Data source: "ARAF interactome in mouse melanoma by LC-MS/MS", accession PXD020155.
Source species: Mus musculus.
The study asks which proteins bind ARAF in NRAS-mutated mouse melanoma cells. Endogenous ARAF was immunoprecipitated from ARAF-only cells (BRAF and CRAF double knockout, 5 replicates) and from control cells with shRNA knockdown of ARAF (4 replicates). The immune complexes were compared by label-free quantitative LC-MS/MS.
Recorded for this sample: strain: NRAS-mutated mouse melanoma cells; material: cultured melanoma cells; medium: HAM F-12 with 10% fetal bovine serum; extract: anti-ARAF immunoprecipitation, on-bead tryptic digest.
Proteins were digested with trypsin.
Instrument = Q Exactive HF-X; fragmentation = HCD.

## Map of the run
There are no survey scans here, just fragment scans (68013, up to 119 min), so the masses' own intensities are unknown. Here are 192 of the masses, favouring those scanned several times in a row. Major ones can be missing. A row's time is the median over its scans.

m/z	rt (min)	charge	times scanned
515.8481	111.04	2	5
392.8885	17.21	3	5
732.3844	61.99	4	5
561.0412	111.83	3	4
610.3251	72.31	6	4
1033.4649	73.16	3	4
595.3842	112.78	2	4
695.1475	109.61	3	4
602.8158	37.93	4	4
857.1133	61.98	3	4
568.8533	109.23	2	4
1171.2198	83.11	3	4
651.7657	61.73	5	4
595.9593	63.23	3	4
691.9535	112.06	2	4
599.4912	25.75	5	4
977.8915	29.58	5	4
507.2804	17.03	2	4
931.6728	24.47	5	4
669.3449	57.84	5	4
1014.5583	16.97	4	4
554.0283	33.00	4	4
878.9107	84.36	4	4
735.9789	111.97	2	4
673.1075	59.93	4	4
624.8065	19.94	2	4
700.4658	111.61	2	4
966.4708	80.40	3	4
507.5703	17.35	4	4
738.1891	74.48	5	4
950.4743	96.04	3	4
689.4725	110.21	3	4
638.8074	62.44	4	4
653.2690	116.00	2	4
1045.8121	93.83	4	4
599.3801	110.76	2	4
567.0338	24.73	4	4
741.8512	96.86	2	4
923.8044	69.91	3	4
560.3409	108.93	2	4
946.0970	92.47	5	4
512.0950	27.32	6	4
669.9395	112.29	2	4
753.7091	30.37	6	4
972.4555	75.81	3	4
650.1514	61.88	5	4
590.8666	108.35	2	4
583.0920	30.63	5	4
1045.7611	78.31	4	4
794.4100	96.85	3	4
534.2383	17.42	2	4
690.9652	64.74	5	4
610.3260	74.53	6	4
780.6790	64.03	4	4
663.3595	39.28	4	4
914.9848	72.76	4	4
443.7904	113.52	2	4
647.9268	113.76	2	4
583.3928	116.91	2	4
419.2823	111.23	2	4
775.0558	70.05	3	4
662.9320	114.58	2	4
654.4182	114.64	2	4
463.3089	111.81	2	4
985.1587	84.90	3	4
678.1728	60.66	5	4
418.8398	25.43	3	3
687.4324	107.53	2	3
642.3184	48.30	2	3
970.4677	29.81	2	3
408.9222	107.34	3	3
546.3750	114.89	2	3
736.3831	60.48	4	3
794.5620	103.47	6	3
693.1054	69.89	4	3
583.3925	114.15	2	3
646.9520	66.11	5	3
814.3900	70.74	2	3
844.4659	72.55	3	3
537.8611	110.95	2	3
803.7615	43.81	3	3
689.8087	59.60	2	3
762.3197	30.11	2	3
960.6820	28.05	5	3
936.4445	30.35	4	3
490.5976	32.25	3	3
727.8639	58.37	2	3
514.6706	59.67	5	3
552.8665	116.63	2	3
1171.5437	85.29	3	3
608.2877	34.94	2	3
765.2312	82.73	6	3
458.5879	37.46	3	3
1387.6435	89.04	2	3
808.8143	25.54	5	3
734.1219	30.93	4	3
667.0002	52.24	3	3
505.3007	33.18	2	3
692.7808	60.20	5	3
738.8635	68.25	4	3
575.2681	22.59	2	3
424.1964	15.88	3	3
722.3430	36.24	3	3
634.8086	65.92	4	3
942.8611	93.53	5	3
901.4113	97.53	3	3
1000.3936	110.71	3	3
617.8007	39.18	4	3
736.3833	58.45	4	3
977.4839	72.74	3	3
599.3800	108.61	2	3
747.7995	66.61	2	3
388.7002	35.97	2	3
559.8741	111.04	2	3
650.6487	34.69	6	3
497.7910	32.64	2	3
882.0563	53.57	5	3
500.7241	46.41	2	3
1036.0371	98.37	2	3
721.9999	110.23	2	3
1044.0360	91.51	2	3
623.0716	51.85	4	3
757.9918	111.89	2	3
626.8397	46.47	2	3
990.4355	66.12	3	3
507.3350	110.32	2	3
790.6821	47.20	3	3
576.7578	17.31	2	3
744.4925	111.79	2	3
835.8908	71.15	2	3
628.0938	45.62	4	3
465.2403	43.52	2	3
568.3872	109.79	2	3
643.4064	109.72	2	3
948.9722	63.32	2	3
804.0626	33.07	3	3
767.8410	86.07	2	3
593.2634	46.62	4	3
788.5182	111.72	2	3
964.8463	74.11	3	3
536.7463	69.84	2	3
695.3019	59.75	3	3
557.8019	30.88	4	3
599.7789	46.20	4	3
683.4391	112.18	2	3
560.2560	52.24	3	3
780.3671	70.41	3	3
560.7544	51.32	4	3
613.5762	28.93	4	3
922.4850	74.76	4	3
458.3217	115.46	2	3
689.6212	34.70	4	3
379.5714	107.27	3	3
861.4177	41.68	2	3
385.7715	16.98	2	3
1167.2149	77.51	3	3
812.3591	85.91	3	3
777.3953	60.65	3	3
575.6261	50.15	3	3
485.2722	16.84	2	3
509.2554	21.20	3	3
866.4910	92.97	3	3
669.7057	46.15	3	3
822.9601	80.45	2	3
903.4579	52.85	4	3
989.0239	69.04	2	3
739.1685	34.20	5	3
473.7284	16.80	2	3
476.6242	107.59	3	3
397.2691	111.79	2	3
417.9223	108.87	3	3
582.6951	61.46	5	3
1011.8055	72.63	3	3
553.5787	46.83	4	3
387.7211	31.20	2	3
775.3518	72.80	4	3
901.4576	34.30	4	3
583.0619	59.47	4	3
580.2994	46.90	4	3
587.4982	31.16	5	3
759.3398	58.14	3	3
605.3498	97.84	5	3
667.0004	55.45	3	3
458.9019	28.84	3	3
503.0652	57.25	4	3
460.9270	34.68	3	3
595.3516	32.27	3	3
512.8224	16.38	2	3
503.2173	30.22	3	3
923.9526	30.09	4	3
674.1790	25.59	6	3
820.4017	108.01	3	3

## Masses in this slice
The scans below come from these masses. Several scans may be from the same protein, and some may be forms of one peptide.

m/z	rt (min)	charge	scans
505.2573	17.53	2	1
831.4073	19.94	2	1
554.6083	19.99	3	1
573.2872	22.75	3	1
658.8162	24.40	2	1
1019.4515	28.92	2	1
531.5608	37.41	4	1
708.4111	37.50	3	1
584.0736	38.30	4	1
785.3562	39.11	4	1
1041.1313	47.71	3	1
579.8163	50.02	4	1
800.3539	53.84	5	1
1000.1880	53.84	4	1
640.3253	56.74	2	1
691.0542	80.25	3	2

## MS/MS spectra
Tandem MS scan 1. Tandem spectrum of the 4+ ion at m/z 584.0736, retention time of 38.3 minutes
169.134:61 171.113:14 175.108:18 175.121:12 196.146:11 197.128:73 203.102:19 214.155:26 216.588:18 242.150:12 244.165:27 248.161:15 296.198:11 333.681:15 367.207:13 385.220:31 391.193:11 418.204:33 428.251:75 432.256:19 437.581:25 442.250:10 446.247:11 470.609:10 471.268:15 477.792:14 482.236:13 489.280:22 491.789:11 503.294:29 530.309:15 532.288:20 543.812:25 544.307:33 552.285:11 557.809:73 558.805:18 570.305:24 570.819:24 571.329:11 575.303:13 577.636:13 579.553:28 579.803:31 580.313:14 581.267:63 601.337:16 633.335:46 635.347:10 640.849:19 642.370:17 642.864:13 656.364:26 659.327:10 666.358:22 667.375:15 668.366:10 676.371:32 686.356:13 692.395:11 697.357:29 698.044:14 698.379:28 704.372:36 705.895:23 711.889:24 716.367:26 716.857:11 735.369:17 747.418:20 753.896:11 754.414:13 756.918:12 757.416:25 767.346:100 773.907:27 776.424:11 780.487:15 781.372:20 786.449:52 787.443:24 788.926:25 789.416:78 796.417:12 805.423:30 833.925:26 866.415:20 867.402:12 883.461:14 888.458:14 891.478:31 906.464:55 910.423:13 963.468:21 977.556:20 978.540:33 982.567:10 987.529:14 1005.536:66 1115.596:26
Ranking:
1) QITNTRPLAHPVVTTATFHTK (secure, 99%)
Source protein: Selenocysteine insertion sequence-binding protein 2-like (Secisbp2l, Q6A098)
Ions assigned: y2 at 248.16; y3 at 385.22; y4 at 532.29; y5 at 633.34; y6 at 704.37; y7 at 805.42; y8 at 906.46; y9 at 1005.54; y11(2+) at 601.34; y19(3+) at 698.04; b2 at 242.15; y3-H2O at 367.21; y6-H2O at 686.36; y8-H2O at 888.46; y9-H2O at 987.53; b6-NH3 at 697.36; b9-H2O at 977.56; b9-NH3 at 978.54; b9-H2O(2+) at 489.28; b10-NH3 at 1115.60; b10-H2O(2+) at 557.81; b12-NH3(2+) at 656.36; b13-NH3(2+) at 705.90; a2 at 214.16; internal PVV at 296.20; y19(3+)+i at 698.38

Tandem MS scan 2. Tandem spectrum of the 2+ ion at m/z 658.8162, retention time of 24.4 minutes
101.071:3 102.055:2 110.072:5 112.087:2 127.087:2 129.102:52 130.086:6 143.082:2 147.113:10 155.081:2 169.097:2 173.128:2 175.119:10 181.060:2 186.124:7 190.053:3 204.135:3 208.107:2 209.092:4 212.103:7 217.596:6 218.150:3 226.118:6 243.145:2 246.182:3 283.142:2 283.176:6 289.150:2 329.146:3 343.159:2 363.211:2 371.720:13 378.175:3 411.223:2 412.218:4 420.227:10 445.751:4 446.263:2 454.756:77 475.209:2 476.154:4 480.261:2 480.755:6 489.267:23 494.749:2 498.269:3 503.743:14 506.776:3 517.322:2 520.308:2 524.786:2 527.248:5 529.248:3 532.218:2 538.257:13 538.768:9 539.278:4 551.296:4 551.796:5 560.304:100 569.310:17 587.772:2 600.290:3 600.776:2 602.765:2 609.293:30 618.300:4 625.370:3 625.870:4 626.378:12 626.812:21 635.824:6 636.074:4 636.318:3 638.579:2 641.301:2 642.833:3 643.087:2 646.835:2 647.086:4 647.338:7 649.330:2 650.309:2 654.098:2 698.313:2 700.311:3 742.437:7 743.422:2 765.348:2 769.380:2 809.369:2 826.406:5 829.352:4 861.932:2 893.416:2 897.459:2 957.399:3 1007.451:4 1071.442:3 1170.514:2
Ranking:
1) (+42.01)-M(+15.99)DRAPAEQNVK (probable, 90%)
Source protein: Selenocysteine insertion sequence-binding protein 2-like (Secisbp2l, Q6A098)
Ions assigned: y1 at 147.11; y2 at 246.18; y9(2+) at 506.78; b1 at 190.05; b4 at 532.22; b6 at 700.31; b7 at 829.35; b8 at 957.40; b9 at 1071.44; b10 at 1170.51; y1-H2O at 129.10; y1-NH3 at 130.09; y5-NH3 at 600.29; y9-NH3(2+) at 498.27; b7-CH4SO at 765.35; b8-CH4SO at 893.42; b9-CH4SO at 1007.45; prec-NH3(2+) at 650.31; immonium Q at 101.07; immonium E at 102.06; immonium R-NH3 at 112.09

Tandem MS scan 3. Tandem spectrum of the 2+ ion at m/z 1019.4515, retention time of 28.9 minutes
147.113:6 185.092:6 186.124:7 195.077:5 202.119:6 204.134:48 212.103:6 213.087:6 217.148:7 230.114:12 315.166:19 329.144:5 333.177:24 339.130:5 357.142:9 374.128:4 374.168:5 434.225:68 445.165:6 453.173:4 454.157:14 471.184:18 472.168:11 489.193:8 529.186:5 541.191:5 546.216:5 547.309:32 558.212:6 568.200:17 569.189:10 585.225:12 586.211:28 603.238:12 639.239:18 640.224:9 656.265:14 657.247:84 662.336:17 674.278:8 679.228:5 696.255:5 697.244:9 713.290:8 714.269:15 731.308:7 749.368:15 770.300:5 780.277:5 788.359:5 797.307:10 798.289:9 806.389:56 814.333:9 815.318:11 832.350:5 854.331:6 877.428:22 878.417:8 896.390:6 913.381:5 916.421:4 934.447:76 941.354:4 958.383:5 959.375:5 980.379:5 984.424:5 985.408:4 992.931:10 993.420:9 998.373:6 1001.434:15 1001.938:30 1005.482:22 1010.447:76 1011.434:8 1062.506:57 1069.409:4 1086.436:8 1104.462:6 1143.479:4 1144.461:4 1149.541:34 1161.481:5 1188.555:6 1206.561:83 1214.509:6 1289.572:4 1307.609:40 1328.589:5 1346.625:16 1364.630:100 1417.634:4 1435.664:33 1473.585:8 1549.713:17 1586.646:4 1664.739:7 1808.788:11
Ranking:
1) QTGSDNAGTGSGAGAGSDITEGK (secure, 99%)
Source protein: A-kinase anchoring protein 17A (Akap17a, A0AAA9WW07)
Ions assigned: y1 at 147.11; y2 at 204.13; y3 at 333.18; y4 at 434.23; y5 at 547.31; y6 at 662.34; y7 at 749.37; y8 at 806.39; y9 at 877.43; y10 at 934.45; y11 at 1005.48; y12 at 1062.51; y13 at 1149.54; y14 at 1206.56; y15 at 1307.61; y16 at 1364.63; y17 at 1435.66; y18 at 1549.71; y19 at 1664.74; y21 at 1808.79; b2 at 230.11; b4 at 374.17; b5 at 489.19; b6 at 603.24; b7 at 674.28; b9 at 832.35; b13 at 1104.46; b14 at 1161.48; y2-H2O at 186.12; y3-H2O at 315.17; y14-H2O at 1188.56; y16-H2O at 1346.63; y21-NH3(2+) at 896.39; b2-H2O at 212.10; b2-NH3 at 213.09; b4-NH3 at 357.14; b5-H2O at 471.18; b5-NH3 at 472.17; b6-H2O at 585.23; b6-NH3 at 586.21; b7-H2O at 656.27; b7-NH3 at 657.25; b8-H2O at 713.29; b8-NH3 at 714.27; b9-H2O at 814.33; b9-NH3 at 815.32; b11-H2O at 958.38; b11-NH3 at 959.38; b13-H2O at 1086.44; b14-NH3 at 1144.46; b15-H2O at 1214.51; b18-H2O at 1473.59; a2 at 202.12; prec-H2O(2+) at 1010.45; internal GSDN at 374.13

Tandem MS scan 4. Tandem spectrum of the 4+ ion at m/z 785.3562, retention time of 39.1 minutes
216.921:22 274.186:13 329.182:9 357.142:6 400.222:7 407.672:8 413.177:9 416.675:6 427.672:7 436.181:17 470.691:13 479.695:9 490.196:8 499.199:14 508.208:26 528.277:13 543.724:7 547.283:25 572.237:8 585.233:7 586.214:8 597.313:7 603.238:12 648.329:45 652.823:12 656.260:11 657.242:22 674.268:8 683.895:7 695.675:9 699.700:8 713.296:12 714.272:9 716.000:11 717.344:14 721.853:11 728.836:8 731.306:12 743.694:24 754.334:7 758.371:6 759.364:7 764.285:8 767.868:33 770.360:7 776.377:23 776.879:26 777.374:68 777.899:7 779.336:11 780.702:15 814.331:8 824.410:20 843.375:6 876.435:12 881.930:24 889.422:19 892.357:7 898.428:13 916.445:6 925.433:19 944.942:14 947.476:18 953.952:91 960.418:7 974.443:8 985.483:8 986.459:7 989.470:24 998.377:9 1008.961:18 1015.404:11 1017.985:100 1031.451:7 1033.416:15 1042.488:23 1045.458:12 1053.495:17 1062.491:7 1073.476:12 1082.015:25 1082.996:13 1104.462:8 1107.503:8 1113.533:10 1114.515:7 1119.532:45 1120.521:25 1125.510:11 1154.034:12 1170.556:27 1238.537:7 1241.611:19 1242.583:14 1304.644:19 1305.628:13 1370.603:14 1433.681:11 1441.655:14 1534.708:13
Relative to scan 3, this peptide measures about 1100.51 Da heavier. The peaks in common include that scan's b6, b7 and b13. Shifted by that mass: scan 3's y2 to 1304.64 (y13 here), y3 to 1433.68 (y14 here), y4 to 1534.71 (y15 here).
Ranking:
1) QTGSDNAGTGSGAGAGSDITEGKGDAVETGSEVR (secure, 99%)
Source protein: A-kinase anchoring protein 17A (Akap17a, A0AAA9WW07)
Ions assigned: y2 at 274.19; y5 at 547.28; y6 at 648.33; y7 at 777.37; y8 at 876.44; y9 at 947.48; y10 at 1062.49; y11 at 1119.53; y13 at 1304.64; y13(2+) at 652.82; y14 at 1433.68; y14(2+) at 717.34; y15 at 1534.71; y15(2+) at 767.87; y16(2+) at 824.41; y17(2+) at 881.93; y18(2+) at 925.43; y19(2+) at 953.95; y20(2+) at 989.47; y21(2+) at 1017.99; y22(2+) at 1053.50; y23(2+) at 1082.02; y24(2+) at 1125.51; y25(2+) at 1154.03; b6 at 603.24; b7 at 674.27; b8 at 731.31; b12 at 1033.42; b13 at 1104.46; y7-H2O at 759.36; y18-H2O(2+) at 916.45; y19-H2O(2+) at 944.94; y21-H2O(2+) at 1008.96; b4-NH3 at 357.14; b6-H2O at 585.23; b6-NH3 at 586.21; b7-H2O at 656.26; b7-NH3 at 657.24; b8-NH3 at 714.27; b9-H2O at 814.33; b12-H2O at 1015.40

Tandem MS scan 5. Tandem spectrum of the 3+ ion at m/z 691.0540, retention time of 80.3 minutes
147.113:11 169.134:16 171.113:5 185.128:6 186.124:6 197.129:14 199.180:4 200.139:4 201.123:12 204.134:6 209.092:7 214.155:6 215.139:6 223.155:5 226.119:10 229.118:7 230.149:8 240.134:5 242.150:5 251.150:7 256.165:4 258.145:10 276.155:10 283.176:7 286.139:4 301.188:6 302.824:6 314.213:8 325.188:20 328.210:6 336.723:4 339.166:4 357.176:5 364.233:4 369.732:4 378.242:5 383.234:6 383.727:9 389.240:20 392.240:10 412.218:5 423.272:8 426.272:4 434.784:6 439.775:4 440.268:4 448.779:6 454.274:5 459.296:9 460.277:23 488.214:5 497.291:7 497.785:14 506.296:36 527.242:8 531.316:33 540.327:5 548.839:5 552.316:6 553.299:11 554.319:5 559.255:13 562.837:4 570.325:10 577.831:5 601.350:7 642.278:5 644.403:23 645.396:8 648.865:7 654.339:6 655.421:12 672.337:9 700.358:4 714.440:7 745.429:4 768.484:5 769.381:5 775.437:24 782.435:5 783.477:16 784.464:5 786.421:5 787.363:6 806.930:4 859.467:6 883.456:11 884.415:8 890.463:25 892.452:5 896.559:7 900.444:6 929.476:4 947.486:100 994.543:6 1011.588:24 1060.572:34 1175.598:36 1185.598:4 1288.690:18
Ranking:
1) KTKTPVQLDLGDMLAALEK (secure, 99%)
Source protein: Selenocysteine insertion sequence-binding protein 2-like (Secisbp2l, Q6A098)
Ions assigned: y1 at 147.11; y2 at 276.16; y3 at 389.24; y4 at 460.28; y5 at 531.32; y6 at 644.40; y7 at 775.44; y8 at 890.46; y9 at 947.49; y10 at 1060.57; y11 at 1175.60; y12 at 1288.69; y15(2+) at 806.93; b2 at 230.15; b4 at 459.30; b6 at 655.42; b6(2+) at 328.21; b7 at 783.48; b7(2+) at 392.24; b8 at 896.56; b8(2+) at 448.78; b9 at 1011.59; b9(2+) at 506.30; b10(2+) at 562.84; b12(2+) at 648.87; y2-H2O at 258.15; y9-H2O at 929.48; y13-NH3(2+) at 700.36; b3-NH3(2+) at 171.11; b7-H2O(2+) at 383.23; b7-NH3(2+) at 383.73; b8-H2O(2+) at 439.78; b8-NH3(2+) at 440.27; b9-NH3 at 994.54; b9-H2O(2+) at 497.29; b9-NH3(2+) at 497.79; b10-NH3(2+) at 554.32; internal PV-CO at 169.13; internal LA at 185.13; internal PV at 197.13; internal LD-CO at 201.12; internal QL-CO at 214.16; internal LD at 229.12; internal QL at 242.15; internal LAA at 256.17; internal DLG at 286.14; internal PVQ at 325.19; internal QLD at 357.18; internal KTPV at 426.27; internal PVQLD at 553.30

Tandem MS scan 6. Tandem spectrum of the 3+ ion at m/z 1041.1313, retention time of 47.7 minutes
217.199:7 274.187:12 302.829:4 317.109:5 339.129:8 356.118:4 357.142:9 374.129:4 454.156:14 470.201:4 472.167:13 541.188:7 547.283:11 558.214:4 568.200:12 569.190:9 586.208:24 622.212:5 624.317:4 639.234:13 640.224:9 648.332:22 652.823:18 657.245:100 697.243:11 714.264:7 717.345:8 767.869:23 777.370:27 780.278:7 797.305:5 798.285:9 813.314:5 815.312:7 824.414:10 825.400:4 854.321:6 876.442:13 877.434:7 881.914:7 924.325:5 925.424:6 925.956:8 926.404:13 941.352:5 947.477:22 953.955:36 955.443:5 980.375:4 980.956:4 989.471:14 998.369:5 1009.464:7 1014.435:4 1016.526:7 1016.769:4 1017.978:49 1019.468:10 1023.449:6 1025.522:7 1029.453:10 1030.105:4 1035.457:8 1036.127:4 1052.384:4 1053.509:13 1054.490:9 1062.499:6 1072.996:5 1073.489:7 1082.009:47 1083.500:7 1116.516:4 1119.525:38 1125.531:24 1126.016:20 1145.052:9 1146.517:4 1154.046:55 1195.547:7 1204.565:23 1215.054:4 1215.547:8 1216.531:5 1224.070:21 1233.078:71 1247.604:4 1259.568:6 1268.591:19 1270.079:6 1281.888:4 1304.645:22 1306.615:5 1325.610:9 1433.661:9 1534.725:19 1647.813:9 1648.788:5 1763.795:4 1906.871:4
Against scan 4, this peptide measures about 17.02 Da lighter. Shared peaks include scan 4's y18(2+), y19(2+), y20(2+), y21(2+), y22(2+), y23(2+), y24(2+) and y25(2+). Shifted by that mass: scan 4's b6 to 586.21, b7 to 657.25.
Ranking:
1) (-17.03)-QTGSDNAGTGSGAGAGSDITEGKGDAVETGSEVR (secure, 99%)
Source protein: A-kinase anchoring protein 17A (Akap17a, A0AAA9WW07)
Ions assigned: y2 at 274.19; y5 at 547.28; y6 at 648.33; y7 at 777.37; y8 at 876.44; y9 at 947.48; y10 at 1062.50; y11 at 1119.53; y12 at 1247.60; y12(2+) at 624.32; y13 at 1304.65; y13(2+) at 652.82; y14 at 1433.66; y14(2+) at 717.35; y15 at 1534.73; y15(2+) at 767.87; y16 at 1647.81; y16(2+) at 824.41; y17(2+) at 881.91; y18(2+) at 925.42; y19 at 1906.87; y19(2+) at 953.96; y20(2+) at 989.47; y21(2+) at 1017.98; y22(2+) at 1053.51; y23(2+) at 1082.01; y24(2+) at 1125.53; y25(2+) at 1154.05; y26(2+) at 1204.57; y27(2+) at 1233.08; y28(2+) at 1268.59; y29(2+) at 1325.61; b4 at 357.14; b5 at 472.17; b6 at 586.21; b7 at 657.25; b8 at 714.26; b9 at 815.31; y20-NH3(2+) at 980.96; y21-NH3(2+) at 1009.46; y23-H2O(2+) at 1073.00; y23-NH3(2+) at 1073.49; y24-H2O(2+) at 1116.52; y25-H2O(2+) at 1145.05; y26-H2O(2+) at 1195.55; y27-H2O(2+) at 1224.07; y28-H2O(2+) at 1259.57; b4-H2O at 339.13; b5-H2O at 454.16; b6-H2O at 568.20; b6-NH3 at 569.19; b7-H2O at 639.23; b7-NH3 at 640.22; b8-NH3 at 697.24; b9-H2O at 797.31; b9-NH3 at 798.29; b10-H2O at 854.32; b11-H2O at 941.35; b12-H2O at 998.37; a6 at 558.21; prec-NH3(3+) at 1035.46; internal SDN at 317.11; internal GSDN at 374.13

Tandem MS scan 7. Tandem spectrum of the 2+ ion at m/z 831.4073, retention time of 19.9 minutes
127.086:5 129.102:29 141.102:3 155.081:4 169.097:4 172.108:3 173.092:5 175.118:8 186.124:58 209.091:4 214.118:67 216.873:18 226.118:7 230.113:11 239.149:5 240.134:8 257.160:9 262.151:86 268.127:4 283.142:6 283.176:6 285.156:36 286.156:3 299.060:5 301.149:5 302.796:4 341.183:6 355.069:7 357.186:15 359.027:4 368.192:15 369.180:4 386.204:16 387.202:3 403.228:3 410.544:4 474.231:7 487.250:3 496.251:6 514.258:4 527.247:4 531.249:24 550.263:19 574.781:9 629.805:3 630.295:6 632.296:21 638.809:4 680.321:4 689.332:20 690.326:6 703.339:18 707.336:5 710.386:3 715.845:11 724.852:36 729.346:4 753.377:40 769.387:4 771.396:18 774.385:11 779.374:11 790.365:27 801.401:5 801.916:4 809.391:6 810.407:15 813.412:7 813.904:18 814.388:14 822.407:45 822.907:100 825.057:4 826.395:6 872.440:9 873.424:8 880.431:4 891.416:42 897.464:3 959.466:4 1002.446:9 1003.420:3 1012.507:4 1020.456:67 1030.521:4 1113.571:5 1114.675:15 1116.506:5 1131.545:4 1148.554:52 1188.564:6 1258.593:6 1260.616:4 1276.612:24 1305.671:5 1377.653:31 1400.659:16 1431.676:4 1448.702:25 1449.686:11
Ranking:
1) NVATQKETSATGPDSR (secure, 99%)
Source protein: Selenocysteine insertion sequence-binding protein 2-like (Secisbp2l, Q6A098)
Ions assigned: y1 at 175.12; y2 at 262.15; y4 at 474.23; y5 at 531.25; y6 at 632.30; y7 at 703.34; y8 at 790.37; y9 at 891.42; y10 at 1020.46; y11 at 1148.55; y11(2+) at 574.78; y12 at 1276.61; y12(2+) at 638.81; y13 at 1377.65; y13(2+) at 689.33; y14 at 1448.70; y14(2+) at 724.85; y15(2+) at 774.39; b2 at 214.12; b3 at 285.16; b4 at 386.20; b5 at 514.26; b7 at 771.40; b8 at 872.44; b9 at 959.47; b10 at 1030.52; b11 at 1131.55; b12 at 1188.56; b14 at 1400.66; y10-H2O at 1002.45; y10-NH3 at 1003.42; y12-H2O at 1258.59; y12-H2O(2+) at 629.81; y12-NH3(2+) at 630.30; y13-H2O(2+) at 680.32; y14-NH3 at 1431.68; y14-H2O(2+) at 715.85; b3-NH3 at 268.13; b4-H2O at 368.19; b4-NH3 at 369.18; b5-H2O at 496.25; b7-H2O at 753.38; b10-H2O at 1012.51; b11-H2O at 1113.57; a2 at 186.12; a3 at 257.16; prec-H2O(2+) at 822.41; prec-NH3(2+) at 822.91; internal GP-CO at 127.09; internal GP at 155.08; internal AT at 173.09; internal TQ at 230.11; internal ATQ-H2O at 283.14; internal ATQ at 301.15; internal TQKE at 487.25

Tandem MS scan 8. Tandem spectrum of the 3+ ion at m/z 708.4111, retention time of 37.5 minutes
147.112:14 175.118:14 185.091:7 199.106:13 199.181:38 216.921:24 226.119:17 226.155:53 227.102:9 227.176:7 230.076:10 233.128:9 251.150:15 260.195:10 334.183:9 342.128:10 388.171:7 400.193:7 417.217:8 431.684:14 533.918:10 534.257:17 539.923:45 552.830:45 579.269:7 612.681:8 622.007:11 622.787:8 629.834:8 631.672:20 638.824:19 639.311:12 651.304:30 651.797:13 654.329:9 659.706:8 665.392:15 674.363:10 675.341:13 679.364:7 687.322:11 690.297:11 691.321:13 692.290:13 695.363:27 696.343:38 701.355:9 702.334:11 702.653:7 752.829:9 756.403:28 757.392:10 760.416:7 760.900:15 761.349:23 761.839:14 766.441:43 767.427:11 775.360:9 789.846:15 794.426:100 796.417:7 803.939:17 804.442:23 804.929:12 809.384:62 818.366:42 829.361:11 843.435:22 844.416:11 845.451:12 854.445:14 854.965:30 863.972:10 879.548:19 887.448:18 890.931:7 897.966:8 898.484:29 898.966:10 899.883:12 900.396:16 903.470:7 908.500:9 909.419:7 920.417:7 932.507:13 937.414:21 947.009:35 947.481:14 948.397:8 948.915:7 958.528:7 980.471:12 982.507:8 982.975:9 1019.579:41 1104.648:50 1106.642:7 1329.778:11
Ranking:
1) NGNRGPVVPKPQLLQQHIK (probable, 90%)
Source protein: Selenocysteine insertion sequence-binding protein 2-like (Secisbp2l, Q6A098)
Ions assigned: y1 at 147.11; y2 at 260.20; y7 at 879.55; y9 at 1104.65; y9(2+) at 552.83; y11 at 1329.78; y11(2+) at 665.39; b7 at 695.36; b8 at 794.43; b10 at 1019.58; b16(2+) at 863.97; b17(2+) at 932.51; b6-NH3 at 579.27

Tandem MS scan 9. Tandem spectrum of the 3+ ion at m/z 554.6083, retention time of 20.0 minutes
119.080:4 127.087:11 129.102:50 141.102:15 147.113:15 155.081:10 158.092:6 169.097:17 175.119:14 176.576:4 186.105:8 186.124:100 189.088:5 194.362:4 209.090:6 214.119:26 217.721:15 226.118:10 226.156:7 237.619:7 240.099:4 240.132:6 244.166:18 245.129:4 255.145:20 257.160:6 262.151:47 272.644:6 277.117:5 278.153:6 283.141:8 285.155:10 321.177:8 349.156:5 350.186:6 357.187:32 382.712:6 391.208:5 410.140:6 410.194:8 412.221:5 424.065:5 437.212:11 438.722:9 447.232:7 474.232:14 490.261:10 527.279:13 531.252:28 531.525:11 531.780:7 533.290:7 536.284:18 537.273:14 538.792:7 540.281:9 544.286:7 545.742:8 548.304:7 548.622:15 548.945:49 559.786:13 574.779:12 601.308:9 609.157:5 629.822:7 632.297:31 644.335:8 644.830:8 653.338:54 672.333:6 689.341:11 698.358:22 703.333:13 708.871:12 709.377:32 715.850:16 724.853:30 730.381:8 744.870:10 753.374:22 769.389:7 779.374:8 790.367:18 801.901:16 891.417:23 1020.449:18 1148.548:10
Same neutral mass as scan 7, in a different charge state and at about the same time. The peaks in common include that scan's y7, y8, y9, y10, y11, y11(2+), y13(2+) and y14(2+).
Ranking:
1) NVATQKETSATGPDSR (secure, 99%)
Source protein: Selenocysteine insertion sequence-binding protein 2-like (Secisbp2l, Q6A098)
Ions assigned: y1 at 175.12; y2 at 262.15; y4 at 474.23; y4(2+) at 237.62; y5 at 531.25; y6 at 632.30; y7 at 703.33; y8 at 790.37; y9 at 891.42; y10 at 1020.45; y11 at 1148.55; y11(2+) at 574.78; y13(2+) at 689.34; y14(2+) at 724.85; b2 at 214.12; b3 at 285.16; y1-NH3 at 158.09; y9-H2O(2+) at 437.21; y14-H2O(2+) at 715.85; a2 at 186.12; a3 at 257.16
Probably mixed in: RAEPPGREAPGPAGSGR (3+), giving b3 at 357.19; y5 at 447.23; y6 at 544.29; y7 at 601.31; y8 at 698.36; y9 at 769.39

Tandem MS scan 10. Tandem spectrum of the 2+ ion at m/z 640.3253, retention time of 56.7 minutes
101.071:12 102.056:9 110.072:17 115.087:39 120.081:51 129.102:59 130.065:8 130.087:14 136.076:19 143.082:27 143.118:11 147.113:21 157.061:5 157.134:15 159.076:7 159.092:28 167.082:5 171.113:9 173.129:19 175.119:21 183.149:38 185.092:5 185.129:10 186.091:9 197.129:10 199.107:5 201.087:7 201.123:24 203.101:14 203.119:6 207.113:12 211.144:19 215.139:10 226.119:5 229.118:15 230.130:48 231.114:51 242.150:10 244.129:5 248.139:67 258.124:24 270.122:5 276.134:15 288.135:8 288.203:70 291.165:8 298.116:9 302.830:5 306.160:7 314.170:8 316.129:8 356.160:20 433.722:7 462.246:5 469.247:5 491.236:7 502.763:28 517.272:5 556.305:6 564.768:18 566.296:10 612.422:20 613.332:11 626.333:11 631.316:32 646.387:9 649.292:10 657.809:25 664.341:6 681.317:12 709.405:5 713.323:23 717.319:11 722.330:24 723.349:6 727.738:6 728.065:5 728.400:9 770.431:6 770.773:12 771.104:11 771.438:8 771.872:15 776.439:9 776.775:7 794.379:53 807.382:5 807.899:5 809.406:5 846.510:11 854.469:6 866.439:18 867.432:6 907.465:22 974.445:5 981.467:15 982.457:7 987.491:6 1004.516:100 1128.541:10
Ranking:
1) QFPLYNNDIR (secure, 99%)
Source protein: Selenocysteine insertion sequence-binding protein 2-like (Secisbp2l, Q6A098)
Ions assigned: y1 at 175.12; y2 at 288.20; y4 at 517.27; y5 at 631.32; y6 at 794.38; y7 at 907.47; y8 at 1004.52; y8(2+) at 502.76; b2 at 276.13; y8-NH3 at 987.49; b2-H2O at 258.12; b3-NH3 at 356.16; b4-NH3 at 469.25; b8-H2O at 974.45; a1 at 101.07; a2 at 248.14; internal PLYNND at 717.32; immonium F at 120.08; immonium Y at 136.08

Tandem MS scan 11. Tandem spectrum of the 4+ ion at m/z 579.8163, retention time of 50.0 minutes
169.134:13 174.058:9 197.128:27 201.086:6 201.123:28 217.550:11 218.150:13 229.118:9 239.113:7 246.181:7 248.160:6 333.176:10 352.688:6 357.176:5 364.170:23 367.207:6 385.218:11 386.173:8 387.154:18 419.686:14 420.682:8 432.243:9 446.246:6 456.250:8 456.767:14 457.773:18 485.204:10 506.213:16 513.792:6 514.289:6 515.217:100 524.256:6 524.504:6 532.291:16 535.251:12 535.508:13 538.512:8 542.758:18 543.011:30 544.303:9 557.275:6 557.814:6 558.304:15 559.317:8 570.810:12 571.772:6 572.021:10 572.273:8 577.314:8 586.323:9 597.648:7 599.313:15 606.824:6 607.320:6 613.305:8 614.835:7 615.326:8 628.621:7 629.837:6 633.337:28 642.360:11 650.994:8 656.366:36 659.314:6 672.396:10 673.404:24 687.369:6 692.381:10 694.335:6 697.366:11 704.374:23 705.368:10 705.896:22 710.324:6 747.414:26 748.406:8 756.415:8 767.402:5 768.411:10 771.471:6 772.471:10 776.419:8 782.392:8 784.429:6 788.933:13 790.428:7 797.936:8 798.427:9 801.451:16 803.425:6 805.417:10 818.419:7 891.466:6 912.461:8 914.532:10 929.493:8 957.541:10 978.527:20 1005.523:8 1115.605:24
Compared with scan 1, the neutral mass is about 17.03 Da lighter. The peaks in common include scan 1's y2, y3, y4, y5, y6, y7 and y9.
Ranking:
1) (-17.03)-QITNTRPLAHPVVTTATFHTK (secure, 99%)
Source protein: Selenocysteine insertion sequence-binding protein 2-like (Secisbp2l, Q6A098)
Ions assigned: y2 at 248.16; y3 at 385.22; y4 at 532.29; y5 at 633.34; y6 at 704.37; y6(2+) at 352.69; y7 at 805.42; y9 at 1005.52; y13(2+) at 705.37; b6 at 697.37; b9 at 978.53; b10 at 1115.61; b10(2+) at 558.30; b11(2+) at 606.82; b12(2+) at 656.37; b13(2+) at 705.90; b14(2+) at 756.42; y3-H2O at 367.21; y5-H2O at 615.33; y10-NH3(2+) at 544.30; y15-H2O(2+) at 801.45; b7-H2O at 776.42; b14-H2O(2+) at 747.41; b15-H2O(2+) at 797.94; b15-NH3(2+) at 798.43; a2 at 197.13; b11(2+)+i at 607.32

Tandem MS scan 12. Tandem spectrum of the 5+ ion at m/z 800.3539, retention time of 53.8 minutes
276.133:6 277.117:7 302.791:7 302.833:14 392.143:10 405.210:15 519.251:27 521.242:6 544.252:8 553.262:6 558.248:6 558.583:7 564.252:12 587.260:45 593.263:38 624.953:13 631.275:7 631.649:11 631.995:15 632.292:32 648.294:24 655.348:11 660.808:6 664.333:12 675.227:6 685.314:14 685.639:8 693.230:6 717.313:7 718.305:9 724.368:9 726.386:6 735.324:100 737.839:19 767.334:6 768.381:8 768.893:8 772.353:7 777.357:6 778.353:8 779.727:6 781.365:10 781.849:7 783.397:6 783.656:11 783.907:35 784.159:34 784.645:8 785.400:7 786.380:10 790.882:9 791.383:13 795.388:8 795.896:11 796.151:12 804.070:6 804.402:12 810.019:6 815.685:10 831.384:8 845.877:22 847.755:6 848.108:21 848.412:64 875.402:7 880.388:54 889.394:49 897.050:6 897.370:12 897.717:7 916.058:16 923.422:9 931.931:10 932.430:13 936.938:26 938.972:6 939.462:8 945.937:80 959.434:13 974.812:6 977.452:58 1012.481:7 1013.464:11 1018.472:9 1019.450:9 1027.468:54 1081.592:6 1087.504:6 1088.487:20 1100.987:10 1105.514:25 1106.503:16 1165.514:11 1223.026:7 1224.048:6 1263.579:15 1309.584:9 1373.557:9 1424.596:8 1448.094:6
Ranking:
1) HLNSTQSHRSDPNSESLYFEDEDGFQELSENGNSK (secure, 99%)
Source protein: Selenocysteine insertion sequence-binding protein 2-like (Secisbp2l, Q6A098)
Ions assigned: y4 at 405.21; y5 at 519.25; y6 at 648.29; y7 at 735.32; y8 at 848.41; y9 at 977.45; y10 at 1105.51; y10(2+) at 553.26; y12 at 1309.58; b11 at 1263.58; b11(2+) at 632.29; b13(2+) at 737.84; b14(2+) at 781.37; b14(3+) at 521.24; b15(2+) at 845.88; b15(3+) at 564.25; b16(2+) at 889.39; b16(3+) at 593.26; b17(2+) at 945.94; b18(2+) at 1027.47; b18(3+) at 685.31; b19(2+) at 1100.99; b20(2+) at 1165.51; b20(3+) at 777.36; b21(2+) at 1223.03; b21(3+) at 815.69; b23(3+) at 897.05; b24(2+) at 1373.56; b24(3+) at 916.06; b28(3+) at 1088.49; y6-NH3 at 631.28; y7-H2O at 717.31; y7-NH3 at 718.31; y8-NH3 at 831.38; y9-H2O at 959.43; y10-H2O at 1087.50; y10-H2O(2+) at 544.25; b14-H2O(2+) at 772.35; b16-H2O(2+) at 880.39; b17-H2O(2+) at 936.94; b18-H2O(2+) at 1018.47; internal FQ at 276.13; internal FE at 277.12; internal FED at 392.14

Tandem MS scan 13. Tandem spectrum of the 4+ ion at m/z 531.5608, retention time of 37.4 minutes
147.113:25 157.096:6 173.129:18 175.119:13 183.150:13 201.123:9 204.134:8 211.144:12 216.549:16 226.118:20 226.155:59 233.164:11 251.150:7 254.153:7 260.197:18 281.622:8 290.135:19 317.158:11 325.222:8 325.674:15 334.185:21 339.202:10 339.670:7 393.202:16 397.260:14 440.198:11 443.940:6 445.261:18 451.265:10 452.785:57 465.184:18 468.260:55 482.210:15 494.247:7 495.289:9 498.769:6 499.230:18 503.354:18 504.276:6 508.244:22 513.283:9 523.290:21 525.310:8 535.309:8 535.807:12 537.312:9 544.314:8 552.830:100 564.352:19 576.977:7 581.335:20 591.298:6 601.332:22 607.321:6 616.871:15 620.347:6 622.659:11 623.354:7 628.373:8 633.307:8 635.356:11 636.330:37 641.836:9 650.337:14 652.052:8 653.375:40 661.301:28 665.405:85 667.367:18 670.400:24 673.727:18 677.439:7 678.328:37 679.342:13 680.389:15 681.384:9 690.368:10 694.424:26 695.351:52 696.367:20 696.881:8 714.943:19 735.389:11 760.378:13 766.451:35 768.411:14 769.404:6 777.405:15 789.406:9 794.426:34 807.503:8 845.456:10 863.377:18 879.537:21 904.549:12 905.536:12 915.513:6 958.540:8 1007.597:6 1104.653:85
Same neutral mass as scan 8, in a different charge state and at about the same time. Shared peaks include scan 8's b7, b8, y1, y2, y7, y9, y9(2+) and y11(2+).
Ranking:
1) NGNRGPVVPKPQLLQQHIK (secure, 99%)
Source protein: Selenocysteine insertion sequence-binding protein 2-like (Secisbp2l, Q6A098)
Ions assigned: y1 at 147.11; y2 at 260.20; y3 at 397.26; y4 at 525.31; y5 at 653.38; y6 at 766.45; y7 at 879.54; y8 at 1007.60; y9 at 1104.65; y9(2+) at 552.83; y10(2+) at 616.87; y11(2+) at 665.41; y11(3+) at 443.94; y12(2+) at 714.94; y18(3+) at 670.40; b5 at 499.23; b7 at 695.35; b8 at 794.43; y9-NH3(2+) at 544.31; b5-NH3 at 482.21; b6-NH3(2+) at 290.14; b7-NH3 at 678.33; b7-NH3(2+) at 339.67; b8-NH3 at 777.41; a7 at 667.37; internal VPK at 325.22; internal PQL at 339.20; internal PKPQ at 451.27; internal PKPQL at 564.35

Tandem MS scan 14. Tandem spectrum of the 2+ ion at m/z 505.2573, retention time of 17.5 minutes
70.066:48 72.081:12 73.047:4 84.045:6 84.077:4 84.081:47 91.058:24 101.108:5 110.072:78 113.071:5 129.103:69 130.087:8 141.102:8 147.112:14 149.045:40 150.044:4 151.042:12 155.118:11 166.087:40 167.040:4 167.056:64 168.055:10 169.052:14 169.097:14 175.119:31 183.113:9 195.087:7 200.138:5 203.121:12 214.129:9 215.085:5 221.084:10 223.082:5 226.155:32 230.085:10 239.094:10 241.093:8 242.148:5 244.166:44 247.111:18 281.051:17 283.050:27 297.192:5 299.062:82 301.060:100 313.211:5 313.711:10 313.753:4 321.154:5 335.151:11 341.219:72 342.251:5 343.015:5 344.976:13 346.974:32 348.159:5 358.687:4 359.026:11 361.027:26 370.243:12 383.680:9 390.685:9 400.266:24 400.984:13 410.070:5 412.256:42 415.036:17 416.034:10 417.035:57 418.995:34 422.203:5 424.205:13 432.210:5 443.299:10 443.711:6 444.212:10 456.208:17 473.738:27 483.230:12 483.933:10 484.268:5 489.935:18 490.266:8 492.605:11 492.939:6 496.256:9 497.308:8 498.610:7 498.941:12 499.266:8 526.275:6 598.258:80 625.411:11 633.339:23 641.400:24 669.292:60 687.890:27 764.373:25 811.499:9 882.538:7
Ranking:
1) GRGPDDAPPK (secure, 99%)
Source protein: A-kinase anchoring protein 17A (Akap17a, A0AAA9WW07)
Ions assigned: y1 at 147.11; y2 at 244.17; y3 at 341.22; y4 at 412.26; b2 at 214.13; b5 at 483.23; b6 at 598.26; b7 at 669.29; b7(2+) at 335.15; b8(2+) at 383.68; b9(2+) at 432.21; y1-H2O at 129.10; y1-NH3 at 130.09; y2-H2O at 226.16; prec-H2O(2+) at 496.26; immonium P at 70.07; immonium K-NH3 at 84.08; immonium K at 101.11

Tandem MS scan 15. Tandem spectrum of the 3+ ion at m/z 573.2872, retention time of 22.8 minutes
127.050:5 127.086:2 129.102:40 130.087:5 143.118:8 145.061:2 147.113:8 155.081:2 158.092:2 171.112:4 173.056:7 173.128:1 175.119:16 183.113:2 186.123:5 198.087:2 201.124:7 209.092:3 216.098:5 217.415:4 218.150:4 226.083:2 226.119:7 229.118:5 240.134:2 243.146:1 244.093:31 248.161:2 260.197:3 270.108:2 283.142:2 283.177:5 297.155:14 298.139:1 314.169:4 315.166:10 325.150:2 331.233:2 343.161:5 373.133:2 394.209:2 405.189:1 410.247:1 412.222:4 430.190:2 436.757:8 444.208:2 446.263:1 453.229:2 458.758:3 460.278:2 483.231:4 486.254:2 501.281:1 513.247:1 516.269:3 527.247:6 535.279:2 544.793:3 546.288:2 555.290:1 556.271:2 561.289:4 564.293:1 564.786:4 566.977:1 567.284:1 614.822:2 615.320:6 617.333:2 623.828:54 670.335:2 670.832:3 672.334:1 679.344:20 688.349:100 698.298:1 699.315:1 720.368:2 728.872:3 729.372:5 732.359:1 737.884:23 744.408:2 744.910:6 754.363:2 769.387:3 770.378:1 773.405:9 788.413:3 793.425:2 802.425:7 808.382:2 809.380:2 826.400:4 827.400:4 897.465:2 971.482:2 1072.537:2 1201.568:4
Ranking:
1) GDAVETGSEVRAAGKDR (secure, 99%)
Source protein: A-kinase anchoring protein 17A (Akap17a, A0AAA9WW07)
Ions assigned: y1 at 175.12; y6 at 617.33; y8(2+) at 436.76; y9(2+) at 501.28; y10(2+) at 544.79; y12(2+) at 623.83; y13(2+) at 688.35; y14(2+) at 737.88; y15(2+) at 773.41; b2 at 173.06; b3 at 244.09; b4 at 343.16; y1-NH3 at 158.09; y11-NH3(2+) at 564.79; y12-H2O(2+) at 614.82; y12-NH3(2+) at 615.32; y13-H2O(2+) at 679.34; y14-H2O(2+) at 728.87; y14-NH3(2+) at 729.37; b3-H2O at 226.08; b4-H2O at 325.15; a2 at 145.06; a3 at 216.10; a4 at 315.17; prec-H2O(3+) at 567.28; internal AV-CO at 143.12; internal AV at 171.11; internal GK at 186.12; internal VE-CO at 201.12; internal VE at 229.12

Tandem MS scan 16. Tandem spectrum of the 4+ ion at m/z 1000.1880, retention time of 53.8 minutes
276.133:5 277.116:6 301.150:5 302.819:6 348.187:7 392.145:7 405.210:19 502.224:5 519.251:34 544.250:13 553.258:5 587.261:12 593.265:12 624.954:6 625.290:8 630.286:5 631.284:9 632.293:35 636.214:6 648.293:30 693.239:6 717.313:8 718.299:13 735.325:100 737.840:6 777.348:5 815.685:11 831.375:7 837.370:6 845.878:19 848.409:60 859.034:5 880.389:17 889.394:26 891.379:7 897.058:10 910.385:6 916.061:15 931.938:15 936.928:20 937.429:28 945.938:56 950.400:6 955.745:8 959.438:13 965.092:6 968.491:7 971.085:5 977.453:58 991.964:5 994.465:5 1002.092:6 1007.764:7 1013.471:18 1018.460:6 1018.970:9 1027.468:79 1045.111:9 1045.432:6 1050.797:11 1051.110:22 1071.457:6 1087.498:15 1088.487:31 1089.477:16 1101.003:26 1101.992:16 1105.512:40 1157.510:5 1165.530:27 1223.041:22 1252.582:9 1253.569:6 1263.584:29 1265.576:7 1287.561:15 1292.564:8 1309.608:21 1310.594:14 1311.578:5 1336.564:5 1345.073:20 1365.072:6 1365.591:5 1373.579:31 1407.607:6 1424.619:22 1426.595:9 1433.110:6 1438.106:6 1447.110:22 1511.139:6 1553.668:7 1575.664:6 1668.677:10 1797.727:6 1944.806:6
Same neutral mass as scan 12, in a different charge state and at about the same time. Shared peaks include scan 12's y5, y6, y7, y8, y9, y10, y10(2+) and y12.
Ranking:
1) HLNSTQSHRSDPNSESLYFEDEDGFQELSENGNSK (secure, 99%)
Source protein: Selenocysteine insertion sequence-binding protein 2-like (Secisbp2l, Q6A098)
Ions assigned: y3 at 348.19; y4 at 405.21; y5 at 519.25; y6 at 648.29; y7 at 735.33; y8 at 848.41; y9 at 977.45; y10 at 1105.51; y10(2+) at 553.26; y11 at 1252.58; y12 at 1309.61; y13 at 1424.62; y14 at 1553.67; y14(2+) at 777.35; y15 at 1668.68; y16 at 1797.73; y17 at 1944.81; b11 at 1263.58; b11(2+) at 632.29; b13(2+) at 737.84; b15(2+) at 845.88; b16(2+) at 889.39; b16(3+) at 593.27; b17(2+) at 945.94; b18(2+) at 1027.47; b19(2+) at 1101.00; b20(2+) at 1165.53; b21(2+) at 1223.04; b21(3+) at 815.69; b22(2+) at 1287.56; b23(2+) at 1345.07; b23(3+) at 897.06; b24(2+) at 1373.58; b24(3+) at 916.06; b25(2+) at 1447.11; b25(3+) at 965.09; b26(2+) at 1511.14; b26(3+) at 1007.76; b27(2+) at 1575.66; b28(3+) at 1088.49; y5-NH3 at 502.22; y6-H2O at 630.29; y7-H2O at 717.31; y7-NH3 at 718.30; y8-NH3 at 831.38; y9-H2O at 959.44; y10-H2O at 1087.50; y10-H2O(2+) at 544.25; y12-NH3 at 1292.56; y13-NH3 at 1407.61; y18-H2O(2+) at 1045.43; b15-NH3(2+) at 837.37; b16-H2O(2+) at 880.39; b17-H2O(2+) at 936.93; b17-NH3(2+) at 937.43; b18-H2O(2+) at 1018.46; b23-NH3(2+) at 1336.56; b24-NH3(2+) at 1365.07; b25-H2O(2+) at 1438.11; internal FQ at 276.13; internal FE at 277.12; internal FED at 392.15; b18-H2O(2+)+i at 1018.97

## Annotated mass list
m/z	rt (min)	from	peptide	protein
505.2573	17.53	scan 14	GRGPDDAPPK	Akap17a
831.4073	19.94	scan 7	NVATQKETSATGPDSR	Secisbp2l
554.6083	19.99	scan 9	NVATQKETSATGPDSR	Secisbp2l
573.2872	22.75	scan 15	GDAVETGSEVRAAGKDR	Akap17a
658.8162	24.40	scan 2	(+42.01)-M(+15.99)DRAPAEQNVK	Secisbp2l
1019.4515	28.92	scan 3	QTGSDNAGTGSGAGAGSDITEGK	Akap17a
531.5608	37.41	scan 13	NGNRGPVVPKPQLLQQHIK	Secisbp2l
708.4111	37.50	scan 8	NGNRGPVVPKPQLLQQHIK	Secisbp2l
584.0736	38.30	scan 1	QITNTRPLAHPVVTTATFHTK	Secisbp2l
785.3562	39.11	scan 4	QTGSDNAGTGSGAGAGSDITEGKGDAVETGSEVR	Akap17a
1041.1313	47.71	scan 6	(-17.03)-QTGSDNAGTGSGAGAGSDITEGKGDAVETGSEVR	Akap17a
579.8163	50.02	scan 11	(-17.03)-QITNTRPLAHPVVTTATFHTK	Secisbp2l
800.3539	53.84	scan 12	HLNSTQSHRSDPNSESLYFEDEDGFQELSENGNSK	Secisbp2l
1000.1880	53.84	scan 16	HLNSTQSHRSDPNSESLYFEDEDGFQELSENGNSK	Secisbp2l
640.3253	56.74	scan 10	QFPLYNNDIR	Secisbp2l
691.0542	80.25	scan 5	KTKTPVQLDLGDMLAALEK	Secisbp2l

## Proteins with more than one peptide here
- Scans 1, 2, 5, 7, 8, 9, 10, 11, 12, 13 and 16: 7 peptides of Selenocysteine insertion sequence-binding protein 2-like (Secisbp2l, Q6A098). These scans cover residues 1-11, 69-78, 167-185, 193-208, 370-404, 479-497 and 506-526 of its 1086 residues.
- Scans 3, 4, 6, 14 and 15: 4 peptides of A-kinase anchoring protein 17A (Akap17a, A0AAA9WW07). These scans cover residues 581-630 of its 717 residues.